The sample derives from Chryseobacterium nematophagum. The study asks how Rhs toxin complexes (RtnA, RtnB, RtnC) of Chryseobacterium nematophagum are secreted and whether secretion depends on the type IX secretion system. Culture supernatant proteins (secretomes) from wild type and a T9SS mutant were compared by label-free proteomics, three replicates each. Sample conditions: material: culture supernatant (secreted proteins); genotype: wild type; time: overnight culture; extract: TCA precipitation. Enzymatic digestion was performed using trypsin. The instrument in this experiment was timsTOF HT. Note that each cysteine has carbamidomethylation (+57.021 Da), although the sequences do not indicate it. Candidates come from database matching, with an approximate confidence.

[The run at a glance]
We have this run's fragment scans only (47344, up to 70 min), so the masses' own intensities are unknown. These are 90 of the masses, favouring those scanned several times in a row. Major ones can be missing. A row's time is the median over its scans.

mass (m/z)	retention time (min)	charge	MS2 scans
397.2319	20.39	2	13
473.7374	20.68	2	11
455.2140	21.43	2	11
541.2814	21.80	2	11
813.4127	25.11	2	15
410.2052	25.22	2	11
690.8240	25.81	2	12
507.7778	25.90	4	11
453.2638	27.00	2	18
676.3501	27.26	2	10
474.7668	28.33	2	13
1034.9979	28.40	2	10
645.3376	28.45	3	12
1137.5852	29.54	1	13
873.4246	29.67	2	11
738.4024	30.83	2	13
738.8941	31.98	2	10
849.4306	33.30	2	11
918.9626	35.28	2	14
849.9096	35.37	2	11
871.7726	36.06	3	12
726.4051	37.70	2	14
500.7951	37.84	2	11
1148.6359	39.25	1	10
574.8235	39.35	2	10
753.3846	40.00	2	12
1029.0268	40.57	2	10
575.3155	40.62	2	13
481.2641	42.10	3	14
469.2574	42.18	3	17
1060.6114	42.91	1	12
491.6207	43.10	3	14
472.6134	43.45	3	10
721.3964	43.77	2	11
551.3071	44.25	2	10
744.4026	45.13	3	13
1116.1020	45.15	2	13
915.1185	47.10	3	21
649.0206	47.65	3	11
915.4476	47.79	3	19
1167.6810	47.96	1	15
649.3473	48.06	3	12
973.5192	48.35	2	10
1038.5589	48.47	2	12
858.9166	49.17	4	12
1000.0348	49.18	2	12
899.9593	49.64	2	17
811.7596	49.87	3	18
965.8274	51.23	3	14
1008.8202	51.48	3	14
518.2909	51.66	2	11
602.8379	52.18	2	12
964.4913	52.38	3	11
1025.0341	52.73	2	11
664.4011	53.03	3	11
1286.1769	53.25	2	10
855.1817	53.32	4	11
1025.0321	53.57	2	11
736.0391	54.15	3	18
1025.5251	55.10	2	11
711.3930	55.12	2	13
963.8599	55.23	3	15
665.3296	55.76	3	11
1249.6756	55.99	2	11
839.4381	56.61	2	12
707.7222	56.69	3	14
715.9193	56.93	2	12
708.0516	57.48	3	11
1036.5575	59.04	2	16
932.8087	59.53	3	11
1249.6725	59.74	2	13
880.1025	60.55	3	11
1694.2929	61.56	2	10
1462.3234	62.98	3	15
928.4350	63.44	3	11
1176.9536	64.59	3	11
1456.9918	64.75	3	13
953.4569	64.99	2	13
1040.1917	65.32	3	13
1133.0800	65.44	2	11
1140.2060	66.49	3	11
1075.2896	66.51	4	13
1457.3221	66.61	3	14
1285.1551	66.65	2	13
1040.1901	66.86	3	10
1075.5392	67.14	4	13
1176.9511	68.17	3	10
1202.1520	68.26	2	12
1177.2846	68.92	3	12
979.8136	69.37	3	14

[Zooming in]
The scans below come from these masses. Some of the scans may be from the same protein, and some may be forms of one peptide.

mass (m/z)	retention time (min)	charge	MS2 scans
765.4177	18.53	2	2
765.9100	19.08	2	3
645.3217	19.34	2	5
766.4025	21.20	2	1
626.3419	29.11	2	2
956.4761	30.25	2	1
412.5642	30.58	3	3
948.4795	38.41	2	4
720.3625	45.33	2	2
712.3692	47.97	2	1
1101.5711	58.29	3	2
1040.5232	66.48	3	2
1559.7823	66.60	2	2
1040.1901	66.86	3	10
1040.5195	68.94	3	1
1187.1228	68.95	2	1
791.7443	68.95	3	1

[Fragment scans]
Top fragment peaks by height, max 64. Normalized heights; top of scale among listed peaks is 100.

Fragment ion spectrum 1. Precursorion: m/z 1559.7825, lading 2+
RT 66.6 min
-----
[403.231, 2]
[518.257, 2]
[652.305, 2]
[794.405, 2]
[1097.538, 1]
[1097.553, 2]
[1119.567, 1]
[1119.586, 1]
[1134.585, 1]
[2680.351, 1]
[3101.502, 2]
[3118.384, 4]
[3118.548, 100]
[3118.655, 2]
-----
ID: AGFYGGVFANIPVASSFSVQPEVLYN(+0.98)GAGAK, low
From: PorT family protein (D1632_11095, A0A3M7LBI4), if the peptide is right
Annotated peaks:
- precursor, 3118.55
- y6, 518.26
- y5, 403.23
- b7, 652.31
- y8, 794.41
- y11, 1119.57
- y27, 2680.35
- b11, 1097.54

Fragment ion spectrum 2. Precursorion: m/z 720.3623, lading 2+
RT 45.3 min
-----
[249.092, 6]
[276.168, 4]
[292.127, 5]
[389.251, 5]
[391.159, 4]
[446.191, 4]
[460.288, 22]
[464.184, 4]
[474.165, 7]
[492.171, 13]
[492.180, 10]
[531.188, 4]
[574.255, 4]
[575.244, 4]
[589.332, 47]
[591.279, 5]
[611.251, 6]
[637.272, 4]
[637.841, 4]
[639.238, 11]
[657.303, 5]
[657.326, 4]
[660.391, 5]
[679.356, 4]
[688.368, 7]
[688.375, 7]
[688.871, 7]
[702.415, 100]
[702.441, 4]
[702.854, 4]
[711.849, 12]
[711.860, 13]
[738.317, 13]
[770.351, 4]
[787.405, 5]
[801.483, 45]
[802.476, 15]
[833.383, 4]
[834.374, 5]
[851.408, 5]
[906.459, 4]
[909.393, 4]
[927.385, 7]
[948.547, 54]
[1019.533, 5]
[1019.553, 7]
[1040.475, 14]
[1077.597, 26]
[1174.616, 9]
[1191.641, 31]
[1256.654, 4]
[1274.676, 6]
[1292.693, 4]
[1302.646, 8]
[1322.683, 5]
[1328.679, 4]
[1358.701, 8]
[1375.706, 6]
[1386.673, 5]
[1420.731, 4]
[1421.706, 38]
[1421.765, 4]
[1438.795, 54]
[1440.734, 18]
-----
ID: M(+15.99)TNEFVLEAITR, high
From: NADH-quinone oxidoreductase (D1631_05245, A0A3M7LC70)
Annotated peaks:
- y6, 702.42
- y8, 948.55
- y5, 589.33
- y7, 801.48
- y10, 1191.64
- y9, 1077.60
- y4, 460.29
- b6, 738.32
- precursor-NH3²⁺, 711.85
- b5, 639.24
- b4, 492.18
- y10-NH3, 1174.62
- precursor-CH4SO²⁺ isotope, 688.87
- precursor-CH4SO²⁺, 688.37
- b4-H2O, 474.17
- b2, 249.09
- y11-H2O, 1274.68
- a5, 611.25
- y3, 389.25
- b7-CH4SO, 787.41
- b7-NH3, 834.37
- b7, 851.41
- a4, 464.18
- y11, 1292.69
- b5-CH4SO, 575.24
- y2, 276.17
- b7-H2O, 833.38
- y11-H2O²⁺, 637.84

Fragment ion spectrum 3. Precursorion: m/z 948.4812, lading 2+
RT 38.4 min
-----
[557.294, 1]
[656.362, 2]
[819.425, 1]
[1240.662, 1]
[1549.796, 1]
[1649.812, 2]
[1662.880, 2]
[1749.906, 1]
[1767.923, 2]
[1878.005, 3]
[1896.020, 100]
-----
ID: FVAGVTDVSKEMGGIQ(+0.98)EK, very low; FVAGVTDVSKEMGGIQEK picked at isotope +1, very low
From: PorT family protein (D1632_11095, A0A3M7LBI4), if the peptide is right
Annotated peaks under the best match:
- y16, 1649.81
- y5-H2O, 557.29

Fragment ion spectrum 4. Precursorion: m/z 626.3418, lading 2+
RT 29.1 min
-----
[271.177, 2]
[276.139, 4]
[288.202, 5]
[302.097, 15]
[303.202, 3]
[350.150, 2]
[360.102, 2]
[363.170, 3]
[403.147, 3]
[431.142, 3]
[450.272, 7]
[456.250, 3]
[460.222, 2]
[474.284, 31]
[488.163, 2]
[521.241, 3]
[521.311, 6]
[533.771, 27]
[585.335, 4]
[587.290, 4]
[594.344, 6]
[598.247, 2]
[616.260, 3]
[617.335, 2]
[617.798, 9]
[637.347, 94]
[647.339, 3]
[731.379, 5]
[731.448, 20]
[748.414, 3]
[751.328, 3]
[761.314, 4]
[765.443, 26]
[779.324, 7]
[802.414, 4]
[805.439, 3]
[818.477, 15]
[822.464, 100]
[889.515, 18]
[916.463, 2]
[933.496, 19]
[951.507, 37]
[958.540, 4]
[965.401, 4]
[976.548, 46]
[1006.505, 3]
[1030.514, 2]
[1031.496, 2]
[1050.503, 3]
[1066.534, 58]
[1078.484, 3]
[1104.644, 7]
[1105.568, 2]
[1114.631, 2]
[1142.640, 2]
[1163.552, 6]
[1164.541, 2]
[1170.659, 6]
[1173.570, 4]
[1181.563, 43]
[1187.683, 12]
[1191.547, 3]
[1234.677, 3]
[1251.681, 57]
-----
ID: M(+15.99)KSASPIAFGVK, high
From: PorT family protein (D1632_11095, A0A3M7LBI4)
Annotated peaks:
- precursor, 1251.68
- y10, 976.55
- y7, 731.45
- y9, 889.52
- y8, 818.48
- y11, 1104.64
- y4, 450.27
- precursor-CH4SO²⁺, 594.34
- y5, 521.31
- b7, 731.38
- b8, 802.41
- y10-H2O, 958.54
- b2, 276.14
- y3, 303.20
- b10, 1006.51
- b5, 521.24
- b3, 363.17
- precursor-H2O²⁺, 617.34
- b11, 1105.57

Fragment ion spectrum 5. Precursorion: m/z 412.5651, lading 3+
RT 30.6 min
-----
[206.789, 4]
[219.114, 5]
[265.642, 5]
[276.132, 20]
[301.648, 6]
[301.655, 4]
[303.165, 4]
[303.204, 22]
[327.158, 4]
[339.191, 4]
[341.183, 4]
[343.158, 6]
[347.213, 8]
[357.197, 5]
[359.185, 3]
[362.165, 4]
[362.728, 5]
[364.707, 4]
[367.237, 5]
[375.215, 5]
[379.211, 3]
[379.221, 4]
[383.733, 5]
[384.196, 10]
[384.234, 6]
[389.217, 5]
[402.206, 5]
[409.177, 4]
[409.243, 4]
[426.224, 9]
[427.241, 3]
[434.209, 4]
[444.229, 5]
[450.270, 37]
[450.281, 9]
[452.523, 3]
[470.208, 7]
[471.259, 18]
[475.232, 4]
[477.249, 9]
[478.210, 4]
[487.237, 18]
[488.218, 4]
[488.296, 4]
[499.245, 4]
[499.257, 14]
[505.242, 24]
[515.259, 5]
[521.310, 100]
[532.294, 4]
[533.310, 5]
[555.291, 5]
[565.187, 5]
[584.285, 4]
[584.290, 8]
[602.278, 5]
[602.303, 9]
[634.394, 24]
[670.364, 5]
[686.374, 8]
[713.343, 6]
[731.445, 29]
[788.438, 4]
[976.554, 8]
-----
Relative to scan 4, the neutral mass is about 16.00 Da lighter. The peaks in common include scan 4's y3, y4, y5, y7 and y10. Moved by the same mass: that scan's b5 to 505.24.
ID: MKSASPIAFGVK, high
From: PorT family protein (D1632_11095, A0A3M7LBI4)
Annotated peaks:
- y5, 521.31
- y4, 450.27
- y7, 731.45
- b5, 505.24
- y6, 634.39
- y3, 303.20
- b5-H2O, 487.24
- b6, 602.30
- a5, 477.25
- y10, 976.55
- AF internal, 219.11
- IAFG internal, 389.22
- b6²⁺, 301.66
- b5-NH3, 488.22
- b6-H2O, 584.29

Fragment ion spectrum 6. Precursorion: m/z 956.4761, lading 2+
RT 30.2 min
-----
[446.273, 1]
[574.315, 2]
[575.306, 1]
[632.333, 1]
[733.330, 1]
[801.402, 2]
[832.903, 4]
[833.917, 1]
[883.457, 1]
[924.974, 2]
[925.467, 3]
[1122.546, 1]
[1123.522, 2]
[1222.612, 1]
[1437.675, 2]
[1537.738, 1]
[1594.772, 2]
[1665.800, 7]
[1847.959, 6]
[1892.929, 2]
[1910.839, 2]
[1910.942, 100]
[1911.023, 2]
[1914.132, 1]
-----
ID: FVAGVTDVSKEM(+15.99)GGIQ(+0.98)EK, medium
From: PorT family protein (D1632_11095, A0A3M7LBI4), if the peptide is right
Annotated peaks:
- y16, 1665.80
- y10, 1123.52
- y15, 1594.77
- y6, 632.33
- y14, 1537.74
- y5, 575.31
- y11, 1222.61

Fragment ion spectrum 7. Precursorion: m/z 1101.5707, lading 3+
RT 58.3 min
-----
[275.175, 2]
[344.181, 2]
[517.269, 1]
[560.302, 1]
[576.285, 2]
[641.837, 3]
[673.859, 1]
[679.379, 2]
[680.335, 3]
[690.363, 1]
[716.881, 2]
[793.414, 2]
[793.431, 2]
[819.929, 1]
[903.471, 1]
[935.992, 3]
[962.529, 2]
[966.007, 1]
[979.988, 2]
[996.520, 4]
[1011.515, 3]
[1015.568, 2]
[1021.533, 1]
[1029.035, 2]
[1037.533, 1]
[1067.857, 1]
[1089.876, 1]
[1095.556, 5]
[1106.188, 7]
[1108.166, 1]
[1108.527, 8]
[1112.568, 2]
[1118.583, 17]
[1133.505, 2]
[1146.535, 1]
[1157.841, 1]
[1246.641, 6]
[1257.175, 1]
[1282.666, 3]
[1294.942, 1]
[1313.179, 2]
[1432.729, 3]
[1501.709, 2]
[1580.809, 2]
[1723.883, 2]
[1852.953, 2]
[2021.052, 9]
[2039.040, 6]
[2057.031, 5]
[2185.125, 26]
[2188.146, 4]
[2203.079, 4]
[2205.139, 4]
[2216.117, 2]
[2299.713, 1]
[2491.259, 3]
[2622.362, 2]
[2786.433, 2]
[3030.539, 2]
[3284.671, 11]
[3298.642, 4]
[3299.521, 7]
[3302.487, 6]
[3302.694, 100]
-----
ID: GKAGFYGGVFANIPVASSFSVQPEVLYNGAGAK, fairly high
From: PorT family protein (D1632_11095, A0A3M7LBI4)
Annotated peaks:
- precursor, 3302.69
- b22, 2185.13
- y11, 1118.58
- y20, 2021.05
- b21-H2O, 2039.04
- y12, 1246.64
- b21, 2057.03
- precursor-H2O³⁺, 1095.56
- b13, 1282.67
- y7, 680.34
- y14, 1432.73
- b13²⁺, 641.84
- b19²⁺, 935.99
- y8, 793.41
- b21²⁺, 1029.04
- b27, 2786.43
- y26, 2622.36
- y14²⁺, 716.88
- b18, 1723.88
- b19-H2O, 1852.95
- b12-H2O²⁺, 576.29
- y3, 275.18
- y6, 517.27
- b14²⁺, 690.36
- b11-H2O, 1037.53
- y10, 1021.53

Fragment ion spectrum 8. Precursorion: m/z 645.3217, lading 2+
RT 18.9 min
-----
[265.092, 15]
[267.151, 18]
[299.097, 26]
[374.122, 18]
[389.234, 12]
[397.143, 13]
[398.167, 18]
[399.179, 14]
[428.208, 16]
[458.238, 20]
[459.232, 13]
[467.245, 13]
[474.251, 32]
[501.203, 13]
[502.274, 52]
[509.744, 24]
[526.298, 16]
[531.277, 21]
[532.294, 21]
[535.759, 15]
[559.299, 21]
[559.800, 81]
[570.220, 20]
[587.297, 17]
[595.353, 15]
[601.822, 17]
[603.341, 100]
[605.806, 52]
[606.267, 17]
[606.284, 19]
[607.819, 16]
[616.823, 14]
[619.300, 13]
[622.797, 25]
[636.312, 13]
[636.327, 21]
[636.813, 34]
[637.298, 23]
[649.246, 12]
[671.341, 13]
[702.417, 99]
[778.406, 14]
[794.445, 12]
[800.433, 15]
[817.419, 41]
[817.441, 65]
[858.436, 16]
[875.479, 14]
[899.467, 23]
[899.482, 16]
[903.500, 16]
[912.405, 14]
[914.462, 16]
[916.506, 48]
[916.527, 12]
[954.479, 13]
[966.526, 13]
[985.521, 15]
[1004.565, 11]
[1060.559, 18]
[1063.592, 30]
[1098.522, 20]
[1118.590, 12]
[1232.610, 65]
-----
ID: GN(+0.98)GGSVDVKDNVK, high
From: PorT family protein (D1632_11095, A0A3M7LBI4)
Annotated peaks:
- y5, 603.34
- y6, 702.42
- y12, 1232.61
- y7, 817.44
- y9²⁺, 502.27
- y8, 916.51
- precursor-NH3²⁺, 636.81
- y11²⁺, 559.30
- b7-H2O, 570.22
- y10, 1060.56
- y8-NH3, 899.48
- y9-H2O, 985.52
- b10-H2O, 912.41
- precursor-H2O²⁺, 636.31

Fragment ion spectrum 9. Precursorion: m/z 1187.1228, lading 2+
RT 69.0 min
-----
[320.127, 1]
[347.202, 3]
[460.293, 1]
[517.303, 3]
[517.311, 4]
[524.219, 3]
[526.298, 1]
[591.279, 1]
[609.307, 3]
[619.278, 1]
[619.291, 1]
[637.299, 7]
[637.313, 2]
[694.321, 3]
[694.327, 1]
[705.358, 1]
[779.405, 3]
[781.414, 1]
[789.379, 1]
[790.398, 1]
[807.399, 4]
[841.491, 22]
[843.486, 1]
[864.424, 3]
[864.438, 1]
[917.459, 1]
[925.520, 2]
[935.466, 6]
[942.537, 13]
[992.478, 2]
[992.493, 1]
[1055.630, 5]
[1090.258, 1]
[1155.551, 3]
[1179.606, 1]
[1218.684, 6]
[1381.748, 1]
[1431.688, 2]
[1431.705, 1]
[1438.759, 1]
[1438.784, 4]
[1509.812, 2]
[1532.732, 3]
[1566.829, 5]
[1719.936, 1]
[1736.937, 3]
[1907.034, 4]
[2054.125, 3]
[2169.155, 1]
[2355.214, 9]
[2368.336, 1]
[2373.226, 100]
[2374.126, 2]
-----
ID: GFDFGIGLGAGYYITPNIGLTAR, high
From: PorT family protein (D1632_11095, A0A3M7LBI4)
Annotated peaks:
- precursor, 2373.23
- y8, 841.49
- y9, 942.54
- b6, 637.30
- y11, 1218.68
- b10, 935.47
- y10, 1055.63
- y15, 1566.83
- y19, 1907.03
- y5, 517.31
- b8, 807.40
- y3, 347.20
- b15, 1532.73
- b5, 524.22
- y17, 1736.94
- y20, 2054.13
- b12, 1155.55
- a8, 779.41
- a6, 609.31
- b7, 694.32
- b9, 864.42
- b14, 1431.69
- y18²⁺, 925.52
- b11, 992.48
- y14, 1509.81
- y13, 1438.76
- b10-H2O, 917.46
- b8-H2O, 789.38
- y4, 460.29
- y21, 2169.16
- y12, 1381.75
- y17-NH3, 1719.94
- b3, 320.13
- b6-H2O, 619.29

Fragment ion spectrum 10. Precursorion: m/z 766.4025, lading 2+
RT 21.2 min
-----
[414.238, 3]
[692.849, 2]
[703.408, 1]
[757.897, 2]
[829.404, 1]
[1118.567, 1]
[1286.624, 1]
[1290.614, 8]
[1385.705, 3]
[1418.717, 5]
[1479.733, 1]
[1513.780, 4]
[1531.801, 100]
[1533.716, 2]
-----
ID: LKGN(+0.98)GGSVDVKDN(+0.98)VK, fairly high
From: PorT family protein (D1632_11095, A0A3M7LBI4)
Annotated peaks:
- precursor, 1531.80
- y13, 1290.61
- y14, 1418.72
- b14, 1385.71
- b4, 414.24
- precursor-NH3²⁺, 757.90
- y6, 703.41
- b9, 829.40
- y11, 1118.57
- b13, 1286.62

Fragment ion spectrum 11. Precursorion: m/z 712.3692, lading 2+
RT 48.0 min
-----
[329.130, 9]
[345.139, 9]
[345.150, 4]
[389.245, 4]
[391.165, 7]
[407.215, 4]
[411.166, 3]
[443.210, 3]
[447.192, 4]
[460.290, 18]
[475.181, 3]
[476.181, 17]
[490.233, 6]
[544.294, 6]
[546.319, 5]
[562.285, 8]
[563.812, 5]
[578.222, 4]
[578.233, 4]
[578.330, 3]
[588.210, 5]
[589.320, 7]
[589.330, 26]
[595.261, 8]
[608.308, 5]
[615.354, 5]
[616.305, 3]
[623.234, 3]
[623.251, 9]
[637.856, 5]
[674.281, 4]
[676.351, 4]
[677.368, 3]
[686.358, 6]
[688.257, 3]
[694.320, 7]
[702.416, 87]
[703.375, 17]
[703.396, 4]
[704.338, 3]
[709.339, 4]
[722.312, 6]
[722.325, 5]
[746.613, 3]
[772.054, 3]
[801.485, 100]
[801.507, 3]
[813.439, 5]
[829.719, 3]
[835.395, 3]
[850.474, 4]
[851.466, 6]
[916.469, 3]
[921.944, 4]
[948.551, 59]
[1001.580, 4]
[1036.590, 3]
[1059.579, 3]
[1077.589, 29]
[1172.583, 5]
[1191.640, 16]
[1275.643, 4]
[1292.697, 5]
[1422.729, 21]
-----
Against scan 2, the neutral mass is about 15.99 Da lighter. Shared peaks include that scan's y4, y5, y6, y7, y8, y9, y10 and y11. Moved by the same mass: scan 2's b5 to 623.25.
ID: MTNEFVLEAITR, high
From: NADH-quinone oxidoreductase (D1631_05245, A0A3M7LC70)
Annotated peaks:
- y7, 801.49
- y6, 702.42
- y8, 948.55
- y9, 1077.59
- y5, 589.33
- y4, 460.29
- b4, 476.18
- y10, 1191.64
- b5, 623.25
- TNE internal, 345.14
- b3-H2O, 329.13
- a6, 694.32
- b6, 722.31
- y11, 1292.70
- y11-NH3, 1275.64
- y3, 389.25
- b7, 835.40
- y9-H2O, 1059.58

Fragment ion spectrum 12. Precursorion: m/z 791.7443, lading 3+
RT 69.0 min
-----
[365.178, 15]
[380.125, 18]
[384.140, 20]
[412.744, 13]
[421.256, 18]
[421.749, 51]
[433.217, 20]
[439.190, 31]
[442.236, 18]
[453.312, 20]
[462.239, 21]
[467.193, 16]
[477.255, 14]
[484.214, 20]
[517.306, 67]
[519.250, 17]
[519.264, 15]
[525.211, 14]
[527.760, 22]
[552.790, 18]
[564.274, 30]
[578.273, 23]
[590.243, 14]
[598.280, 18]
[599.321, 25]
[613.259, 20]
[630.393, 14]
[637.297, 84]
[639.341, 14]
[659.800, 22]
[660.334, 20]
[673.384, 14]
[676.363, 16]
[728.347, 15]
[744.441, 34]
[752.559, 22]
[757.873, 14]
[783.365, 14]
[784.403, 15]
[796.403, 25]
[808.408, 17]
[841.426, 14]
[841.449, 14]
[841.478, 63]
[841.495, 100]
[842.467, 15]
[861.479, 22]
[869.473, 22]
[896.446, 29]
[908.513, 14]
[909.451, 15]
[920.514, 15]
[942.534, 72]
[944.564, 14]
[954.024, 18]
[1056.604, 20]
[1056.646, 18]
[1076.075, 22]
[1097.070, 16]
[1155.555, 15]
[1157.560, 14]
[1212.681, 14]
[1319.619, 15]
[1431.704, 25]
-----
Same neutral mass as scan 9, at another charge and at about the same time. Recurring here: that scan's b6, b12, b14, y5, y8 and y9.
ID: GFDFGIGLGAGYYITPNIGLTAR, fairly high
From: PorT family protein (D1632_11095, A0A3M7LBI4)
Annotated peaks:
- y8, 841.50
- b6, 637.30
- y9, 942.53
- y5, 517.31
- y7, 744.44
- b14, 1431.70
- y21-H2O²⁺, 1076.08
- y8²⁺, 421.26
- y19²⁺, 954.02
- b4, 467.19
- b12, 1155.56
- y6, 630.39

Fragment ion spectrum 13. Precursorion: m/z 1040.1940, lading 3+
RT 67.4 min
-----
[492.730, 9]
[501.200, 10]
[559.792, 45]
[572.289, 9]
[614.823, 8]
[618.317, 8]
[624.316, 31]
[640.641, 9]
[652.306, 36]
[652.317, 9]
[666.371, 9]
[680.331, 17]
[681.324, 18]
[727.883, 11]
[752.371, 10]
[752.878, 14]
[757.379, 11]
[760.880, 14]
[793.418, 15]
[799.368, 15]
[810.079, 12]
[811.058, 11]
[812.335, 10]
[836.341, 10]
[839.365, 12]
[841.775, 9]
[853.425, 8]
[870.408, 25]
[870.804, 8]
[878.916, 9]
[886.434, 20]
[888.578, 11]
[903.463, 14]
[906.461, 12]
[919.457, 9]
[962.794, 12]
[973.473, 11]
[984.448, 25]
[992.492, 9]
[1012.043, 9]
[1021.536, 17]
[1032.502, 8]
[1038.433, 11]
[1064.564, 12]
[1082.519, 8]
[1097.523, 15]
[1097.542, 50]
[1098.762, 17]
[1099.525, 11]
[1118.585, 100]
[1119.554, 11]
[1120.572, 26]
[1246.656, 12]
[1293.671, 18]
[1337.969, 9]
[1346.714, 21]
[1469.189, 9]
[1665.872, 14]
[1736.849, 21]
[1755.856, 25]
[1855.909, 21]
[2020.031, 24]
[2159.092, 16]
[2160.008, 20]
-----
ID: AGFYGGVFANIPVASSFSVQPEVLYNGAGAK picked at isotope +1, medium; AGFYGGVFANIPVASSFSVQ(+0.98)PEVLYNGAGAK, very low
From: PorT family protein (D1632_11095, A0A3M7LBI4)
Annotated peaks under the best match:
- y11, 1118.59
- b11, 1097.54
- y11²⁺, 559.79
- b7, 652.31
- a7, 624.32
- b9, 870.41
- b10, 984.45
- b18-NH3, 1755.86
- b14-H2O, 1346.71
- y17-NH3, 1736.85
- b13, 1293.67
- y10, 1021.54
- y7, 680.33
- b8, 799.37
- y8, 793.42
- y12, 1246.66
- y12-H2O²⁺, 614.82

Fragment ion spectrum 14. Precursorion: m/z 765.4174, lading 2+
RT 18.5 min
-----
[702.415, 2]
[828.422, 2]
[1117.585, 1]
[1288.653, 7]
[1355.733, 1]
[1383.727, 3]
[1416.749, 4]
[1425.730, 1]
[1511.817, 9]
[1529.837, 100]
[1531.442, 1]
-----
Compared with scan 10, this peptide measures about 1.97 Da lighter. Moved by the same mass: that scan's b14 to 1383.73, y13 to 1288.65, y14 to 1416.75.
ID: LKGNGGSVDVKDNVK, fairly high
From: PorT family protein (D1632_11095, A0A3M7LBI4)
Annotated peaks:
- precursor, 1529.84
- y13, 1288.65
- y14, 1416.75
- b14, 1383.73
- y6, 702.42
- b9, 828.42
- y11, 1117.59
- a14, 1355.73

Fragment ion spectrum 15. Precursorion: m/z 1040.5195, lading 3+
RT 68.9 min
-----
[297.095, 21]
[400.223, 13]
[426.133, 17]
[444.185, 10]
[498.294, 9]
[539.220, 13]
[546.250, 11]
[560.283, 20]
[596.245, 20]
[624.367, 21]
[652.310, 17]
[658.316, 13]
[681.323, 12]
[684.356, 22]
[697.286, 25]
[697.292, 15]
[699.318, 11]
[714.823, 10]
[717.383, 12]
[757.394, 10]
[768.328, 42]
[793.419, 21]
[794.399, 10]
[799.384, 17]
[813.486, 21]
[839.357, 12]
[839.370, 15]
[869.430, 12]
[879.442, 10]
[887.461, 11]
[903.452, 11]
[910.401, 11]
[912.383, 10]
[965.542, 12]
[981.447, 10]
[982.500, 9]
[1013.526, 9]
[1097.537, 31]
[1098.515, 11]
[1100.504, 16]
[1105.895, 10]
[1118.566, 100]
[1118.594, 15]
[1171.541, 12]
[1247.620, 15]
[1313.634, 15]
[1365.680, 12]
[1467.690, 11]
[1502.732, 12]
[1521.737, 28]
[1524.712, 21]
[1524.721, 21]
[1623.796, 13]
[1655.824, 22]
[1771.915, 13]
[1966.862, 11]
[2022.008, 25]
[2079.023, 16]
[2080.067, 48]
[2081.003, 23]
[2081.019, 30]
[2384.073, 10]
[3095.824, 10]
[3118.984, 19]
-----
ID: AGFYGGVFAN(+0.98)IPVASSFSVQPEVLYN(+0.98)GAGAK, low; AGFYGGVFAN(+0.98)IPVASSFSVQ(+0.98)PEVLYNGAGAK, very low
From: PorT family protein (D1632_11095, A0A3M7LBI4), if the peptide is right
Annotated peaks under the best match:
- b16-H2O, 1521.74
- y20, 2022.01
- b21-NH3, 2081.00
- y11²⁺, 560.28
- b7, 652.31
- b8, 799.38
- y12, 1247.62
- y17-NH3²⁺, 869.43
- b14, 1365.68
- y7, 681.32
- b11, 1098.52
- y8, 794.40

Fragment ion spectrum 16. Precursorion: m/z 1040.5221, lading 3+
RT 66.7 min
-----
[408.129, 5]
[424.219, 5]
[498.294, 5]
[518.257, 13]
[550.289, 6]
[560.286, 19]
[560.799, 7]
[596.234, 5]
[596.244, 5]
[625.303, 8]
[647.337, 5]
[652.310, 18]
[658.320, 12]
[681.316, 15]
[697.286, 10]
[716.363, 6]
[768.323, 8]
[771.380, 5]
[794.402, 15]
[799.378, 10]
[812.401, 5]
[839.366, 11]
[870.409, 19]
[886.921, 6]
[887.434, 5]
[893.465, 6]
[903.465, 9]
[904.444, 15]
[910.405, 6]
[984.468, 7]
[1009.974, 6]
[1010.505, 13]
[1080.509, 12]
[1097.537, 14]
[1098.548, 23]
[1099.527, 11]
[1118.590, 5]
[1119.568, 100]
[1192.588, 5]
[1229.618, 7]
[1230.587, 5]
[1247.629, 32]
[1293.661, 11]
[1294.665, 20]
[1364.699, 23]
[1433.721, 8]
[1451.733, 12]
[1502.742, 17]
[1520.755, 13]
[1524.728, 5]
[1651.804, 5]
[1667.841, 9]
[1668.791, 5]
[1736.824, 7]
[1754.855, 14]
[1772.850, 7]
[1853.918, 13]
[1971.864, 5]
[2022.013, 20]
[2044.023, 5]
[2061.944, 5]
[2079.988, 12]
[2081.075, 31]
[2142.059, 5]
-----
ID: AGFYGGVFANIPVASSFSVQPEVLYN(+0.98)GAGAK picked at isotope +1, fairly high
From: PorT family protein (D1632_11095, A0A3M7LBI4)
Annotated peaks:
- y11, 1119.57
- y12, 1247.63
- b11 isotope, 1098.55
- b14, 1364.70
- y20, 2022.01
- b13 isotope, 1294.67
- y11²⁺, 560.29
- b9, 870.41
- b7, 652.31
- y18-H2O²⁺, 904.44
- y7, 681.32
- y8, 794.40
- y17, 1754.86
- b11, 1097.54
- b16-H2O, 1520.76
- b19-H2O, 1853.92
- y6, 518.26
- b15, 1451.73
- b11-NH3, 1080.51
- b21-NH3, 2079.99
- b13, 1293.66
- b8, 799.38
- y16, 1667.84
- y14, 1433.72
- b10, 984.47
- b18, 1772.85
- y12-H2O, 1229.62
- y17-H2O, 1736.82
- y9, 893.47
- b17-NH3, 1668.79
- a8, 771.38
- y12-NH3, 1230.59

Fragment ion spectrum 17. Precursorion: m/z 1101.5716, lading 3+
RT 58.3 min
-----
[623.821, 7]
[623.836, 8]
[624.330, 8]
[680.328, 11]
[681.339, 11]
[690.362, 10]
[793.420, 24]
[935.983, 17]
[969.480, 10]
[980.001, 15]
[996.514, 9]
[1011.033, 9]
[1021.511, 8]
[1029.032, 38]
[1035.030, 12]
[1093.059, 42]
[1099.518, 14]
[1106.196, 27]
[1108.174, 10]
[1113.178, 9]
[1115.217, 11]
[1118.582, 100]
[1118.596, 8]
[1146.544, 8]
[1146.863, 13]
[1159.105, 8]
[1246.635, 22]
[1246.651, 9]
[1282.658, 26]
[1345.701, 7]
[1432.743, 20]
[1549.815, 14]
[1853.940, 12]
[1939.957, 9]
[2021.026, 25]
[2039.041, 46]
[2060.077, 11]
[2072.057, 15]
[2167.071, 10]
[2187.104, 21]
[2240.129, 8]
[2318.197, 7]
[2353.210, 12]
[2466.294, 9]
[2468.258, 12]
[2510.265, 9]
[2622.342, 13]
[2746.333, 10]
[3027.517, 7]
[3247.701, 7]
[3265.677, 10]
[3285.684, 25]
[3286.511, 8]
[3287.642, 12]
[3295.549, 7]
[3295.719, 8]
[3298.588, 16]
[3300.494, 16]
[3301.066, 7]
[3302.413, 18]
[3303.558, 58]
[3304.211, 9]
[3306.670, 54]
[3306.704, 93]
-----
Same precursor as scan 7 and at about the same time. Recurring here: scan 7's y7, y8, y10, y11, y12, y14, y20 and y26.
ID: GKAGFYGGVFANIPVASSFSVQPEVLYNGAGAK, fairly high
From: PorT family protein (D1632_11095, A0A3M7LBI4)
Annotated peaks:
- y11, 1118.58
- b21-H2O, 2039.04
- b22²⁺, 1093.06
- b21²⁺, 1029.03
- b13, 1282.66
- y20, 2021.03
- y8, 793.42
- y12, 1246.64
- y14, 1432.74
- b19²⁺, 935.98
- b16, 1549.82
- y26, 2622.34
- b19-NH3, 1853.94
- b7, 681.34
- y7, 680.33
- b14²⁺, 690.36
- b22-H2O, 2167.07
- y24, 2466.29
- b25, 2510.27
- y20²⁺, 1011.03
- b20-H2O, 1939.96
- y10, 1021.51
- y13, 1345.70
- y12²⁺, 623.82

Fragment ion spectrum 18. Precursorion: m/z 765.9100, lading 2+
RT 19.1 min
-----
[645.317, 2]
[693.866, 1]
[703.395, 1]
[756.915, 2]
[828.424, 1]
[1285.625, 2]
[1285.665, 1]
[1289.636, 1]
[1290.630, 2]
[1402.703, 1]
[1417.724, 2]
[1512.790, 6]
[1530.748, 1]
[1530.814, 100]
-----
Against scan 10, this peptide measures about 0.99 Da lighter. The peaks in common include that scan's y6. Moved by the same mass: that scan's b9 to 828.42, b13 to 1285.63, y13 to 1289.64, y14 to 1417.72.
ID: LKGNGGSVDVKDN(+0.98)VK, fairly high
From: PorT family protein (D1632_11095, A0A3M7LBI4)
Annotated peaks:
- precursor, 1530.81
- y14, 1417.72
- y13²⁺, 645.32
- b13, 1285.63
- precursor-H2O²⁺, 756.92
- y13, 1289.64
- y6, 703.40
- b9, 828.42

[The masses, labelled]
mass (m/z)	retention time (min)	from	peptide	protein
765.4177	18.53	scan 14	LKGNGGSVDVKDNVK	PorT family protein (A0A3M7LBI4)
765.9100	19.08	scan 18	LKGNGGSVDVKDN(+0.98)VK	PorT family protein (A0A3M7LBI4)
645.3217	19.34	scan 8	GN(+0.98)GGSVDVKDNVK	PorT family protein (A0A3M7LBI4)
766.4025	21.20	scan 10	LKGN(+0.98)GGSVDVKDN(+0.98)VK	PorT family protein (A0A3M7LBI4)
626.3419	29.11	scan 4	M(+15.99)KSASPIAFGVK	PorT family protein (A0A3M7LBI4)
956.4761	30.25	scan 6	FVAGVTDVSKEM(+15.99)GGIQ(+0.98)EK (uncertain)	PorT family protein (A0A3M7LBI4), if the peptide is right
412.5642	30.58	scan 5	MKSASPIAFGVK	PorT family protein (A0A3M7LBI4)
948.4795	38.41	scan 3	FVAGVTDVSKEMGGIQ(+0.98)EK (only a guess)	PorT family protein (A0A3M7LBI4), if the peptide is right
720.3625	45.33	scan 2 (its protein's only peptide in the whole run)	M(+15.99)TNEFVLEAITR	NADH-quinone oxidoreductase (A0A3M7LC70) (rests on one peptide)
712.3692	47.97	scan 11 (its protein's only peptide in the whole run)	MTNEFVLEAITR	NADH-quinone oxidoreductase (A0A3M7LC70) (rests on one peptide)
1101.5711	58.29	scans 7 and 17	GKAGFYGGVFANIPVASSFSVQPEVLYNGAGAK	PorT family protein (A0A3M7LBI4)
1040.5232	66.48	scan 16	AGFYGGVFANIPVASSFSVQPEVLYN(+0.98)GAGAK picked at isotope +1	PorT family protein (A0A3M7LBI4)
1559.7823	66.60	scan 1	AGFYGGVFANIPVASSFSVQPEVLYN(+0.98)GAGAK (uncertain)	PorT family protein (A0A3M7LBI4), if the peptide is right
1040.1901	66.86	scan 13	AGFYGGVFANIPVASSFSVQPEVLYNGAGAK picked at isotope +1 (uncertain)	PorT family protein (A0A3M7LBI4)
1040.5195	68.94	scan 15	AGFYGGVFAN(+0.98)IPVASSFSVQPEVLYN(+0.98)GAGAK (uncertain)	PorT family protein (A0A3M7LBI4), if the peptide is right
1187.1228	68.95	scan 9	GFDFGIGLGAGYYITPNIGLTAR	PorT family protein (A0A3M7LBI4)
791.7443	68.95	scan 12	GFDFGIGLGAGYYITPNIGLTAR	PorT family protein (A0A3M7LBI4)

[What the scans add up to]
- Scans 4, 5, 7, 8, 9, 10, 12, 13, 14, 16, 17 and 18: 6 peptides of PorT family protein (D1632_11095, A0A3M7LBI4). These scans cover residues 26-37, 52-84 and 128-165 of its 198 residues. Scans 1, 3, 6 and 15 may belong here too.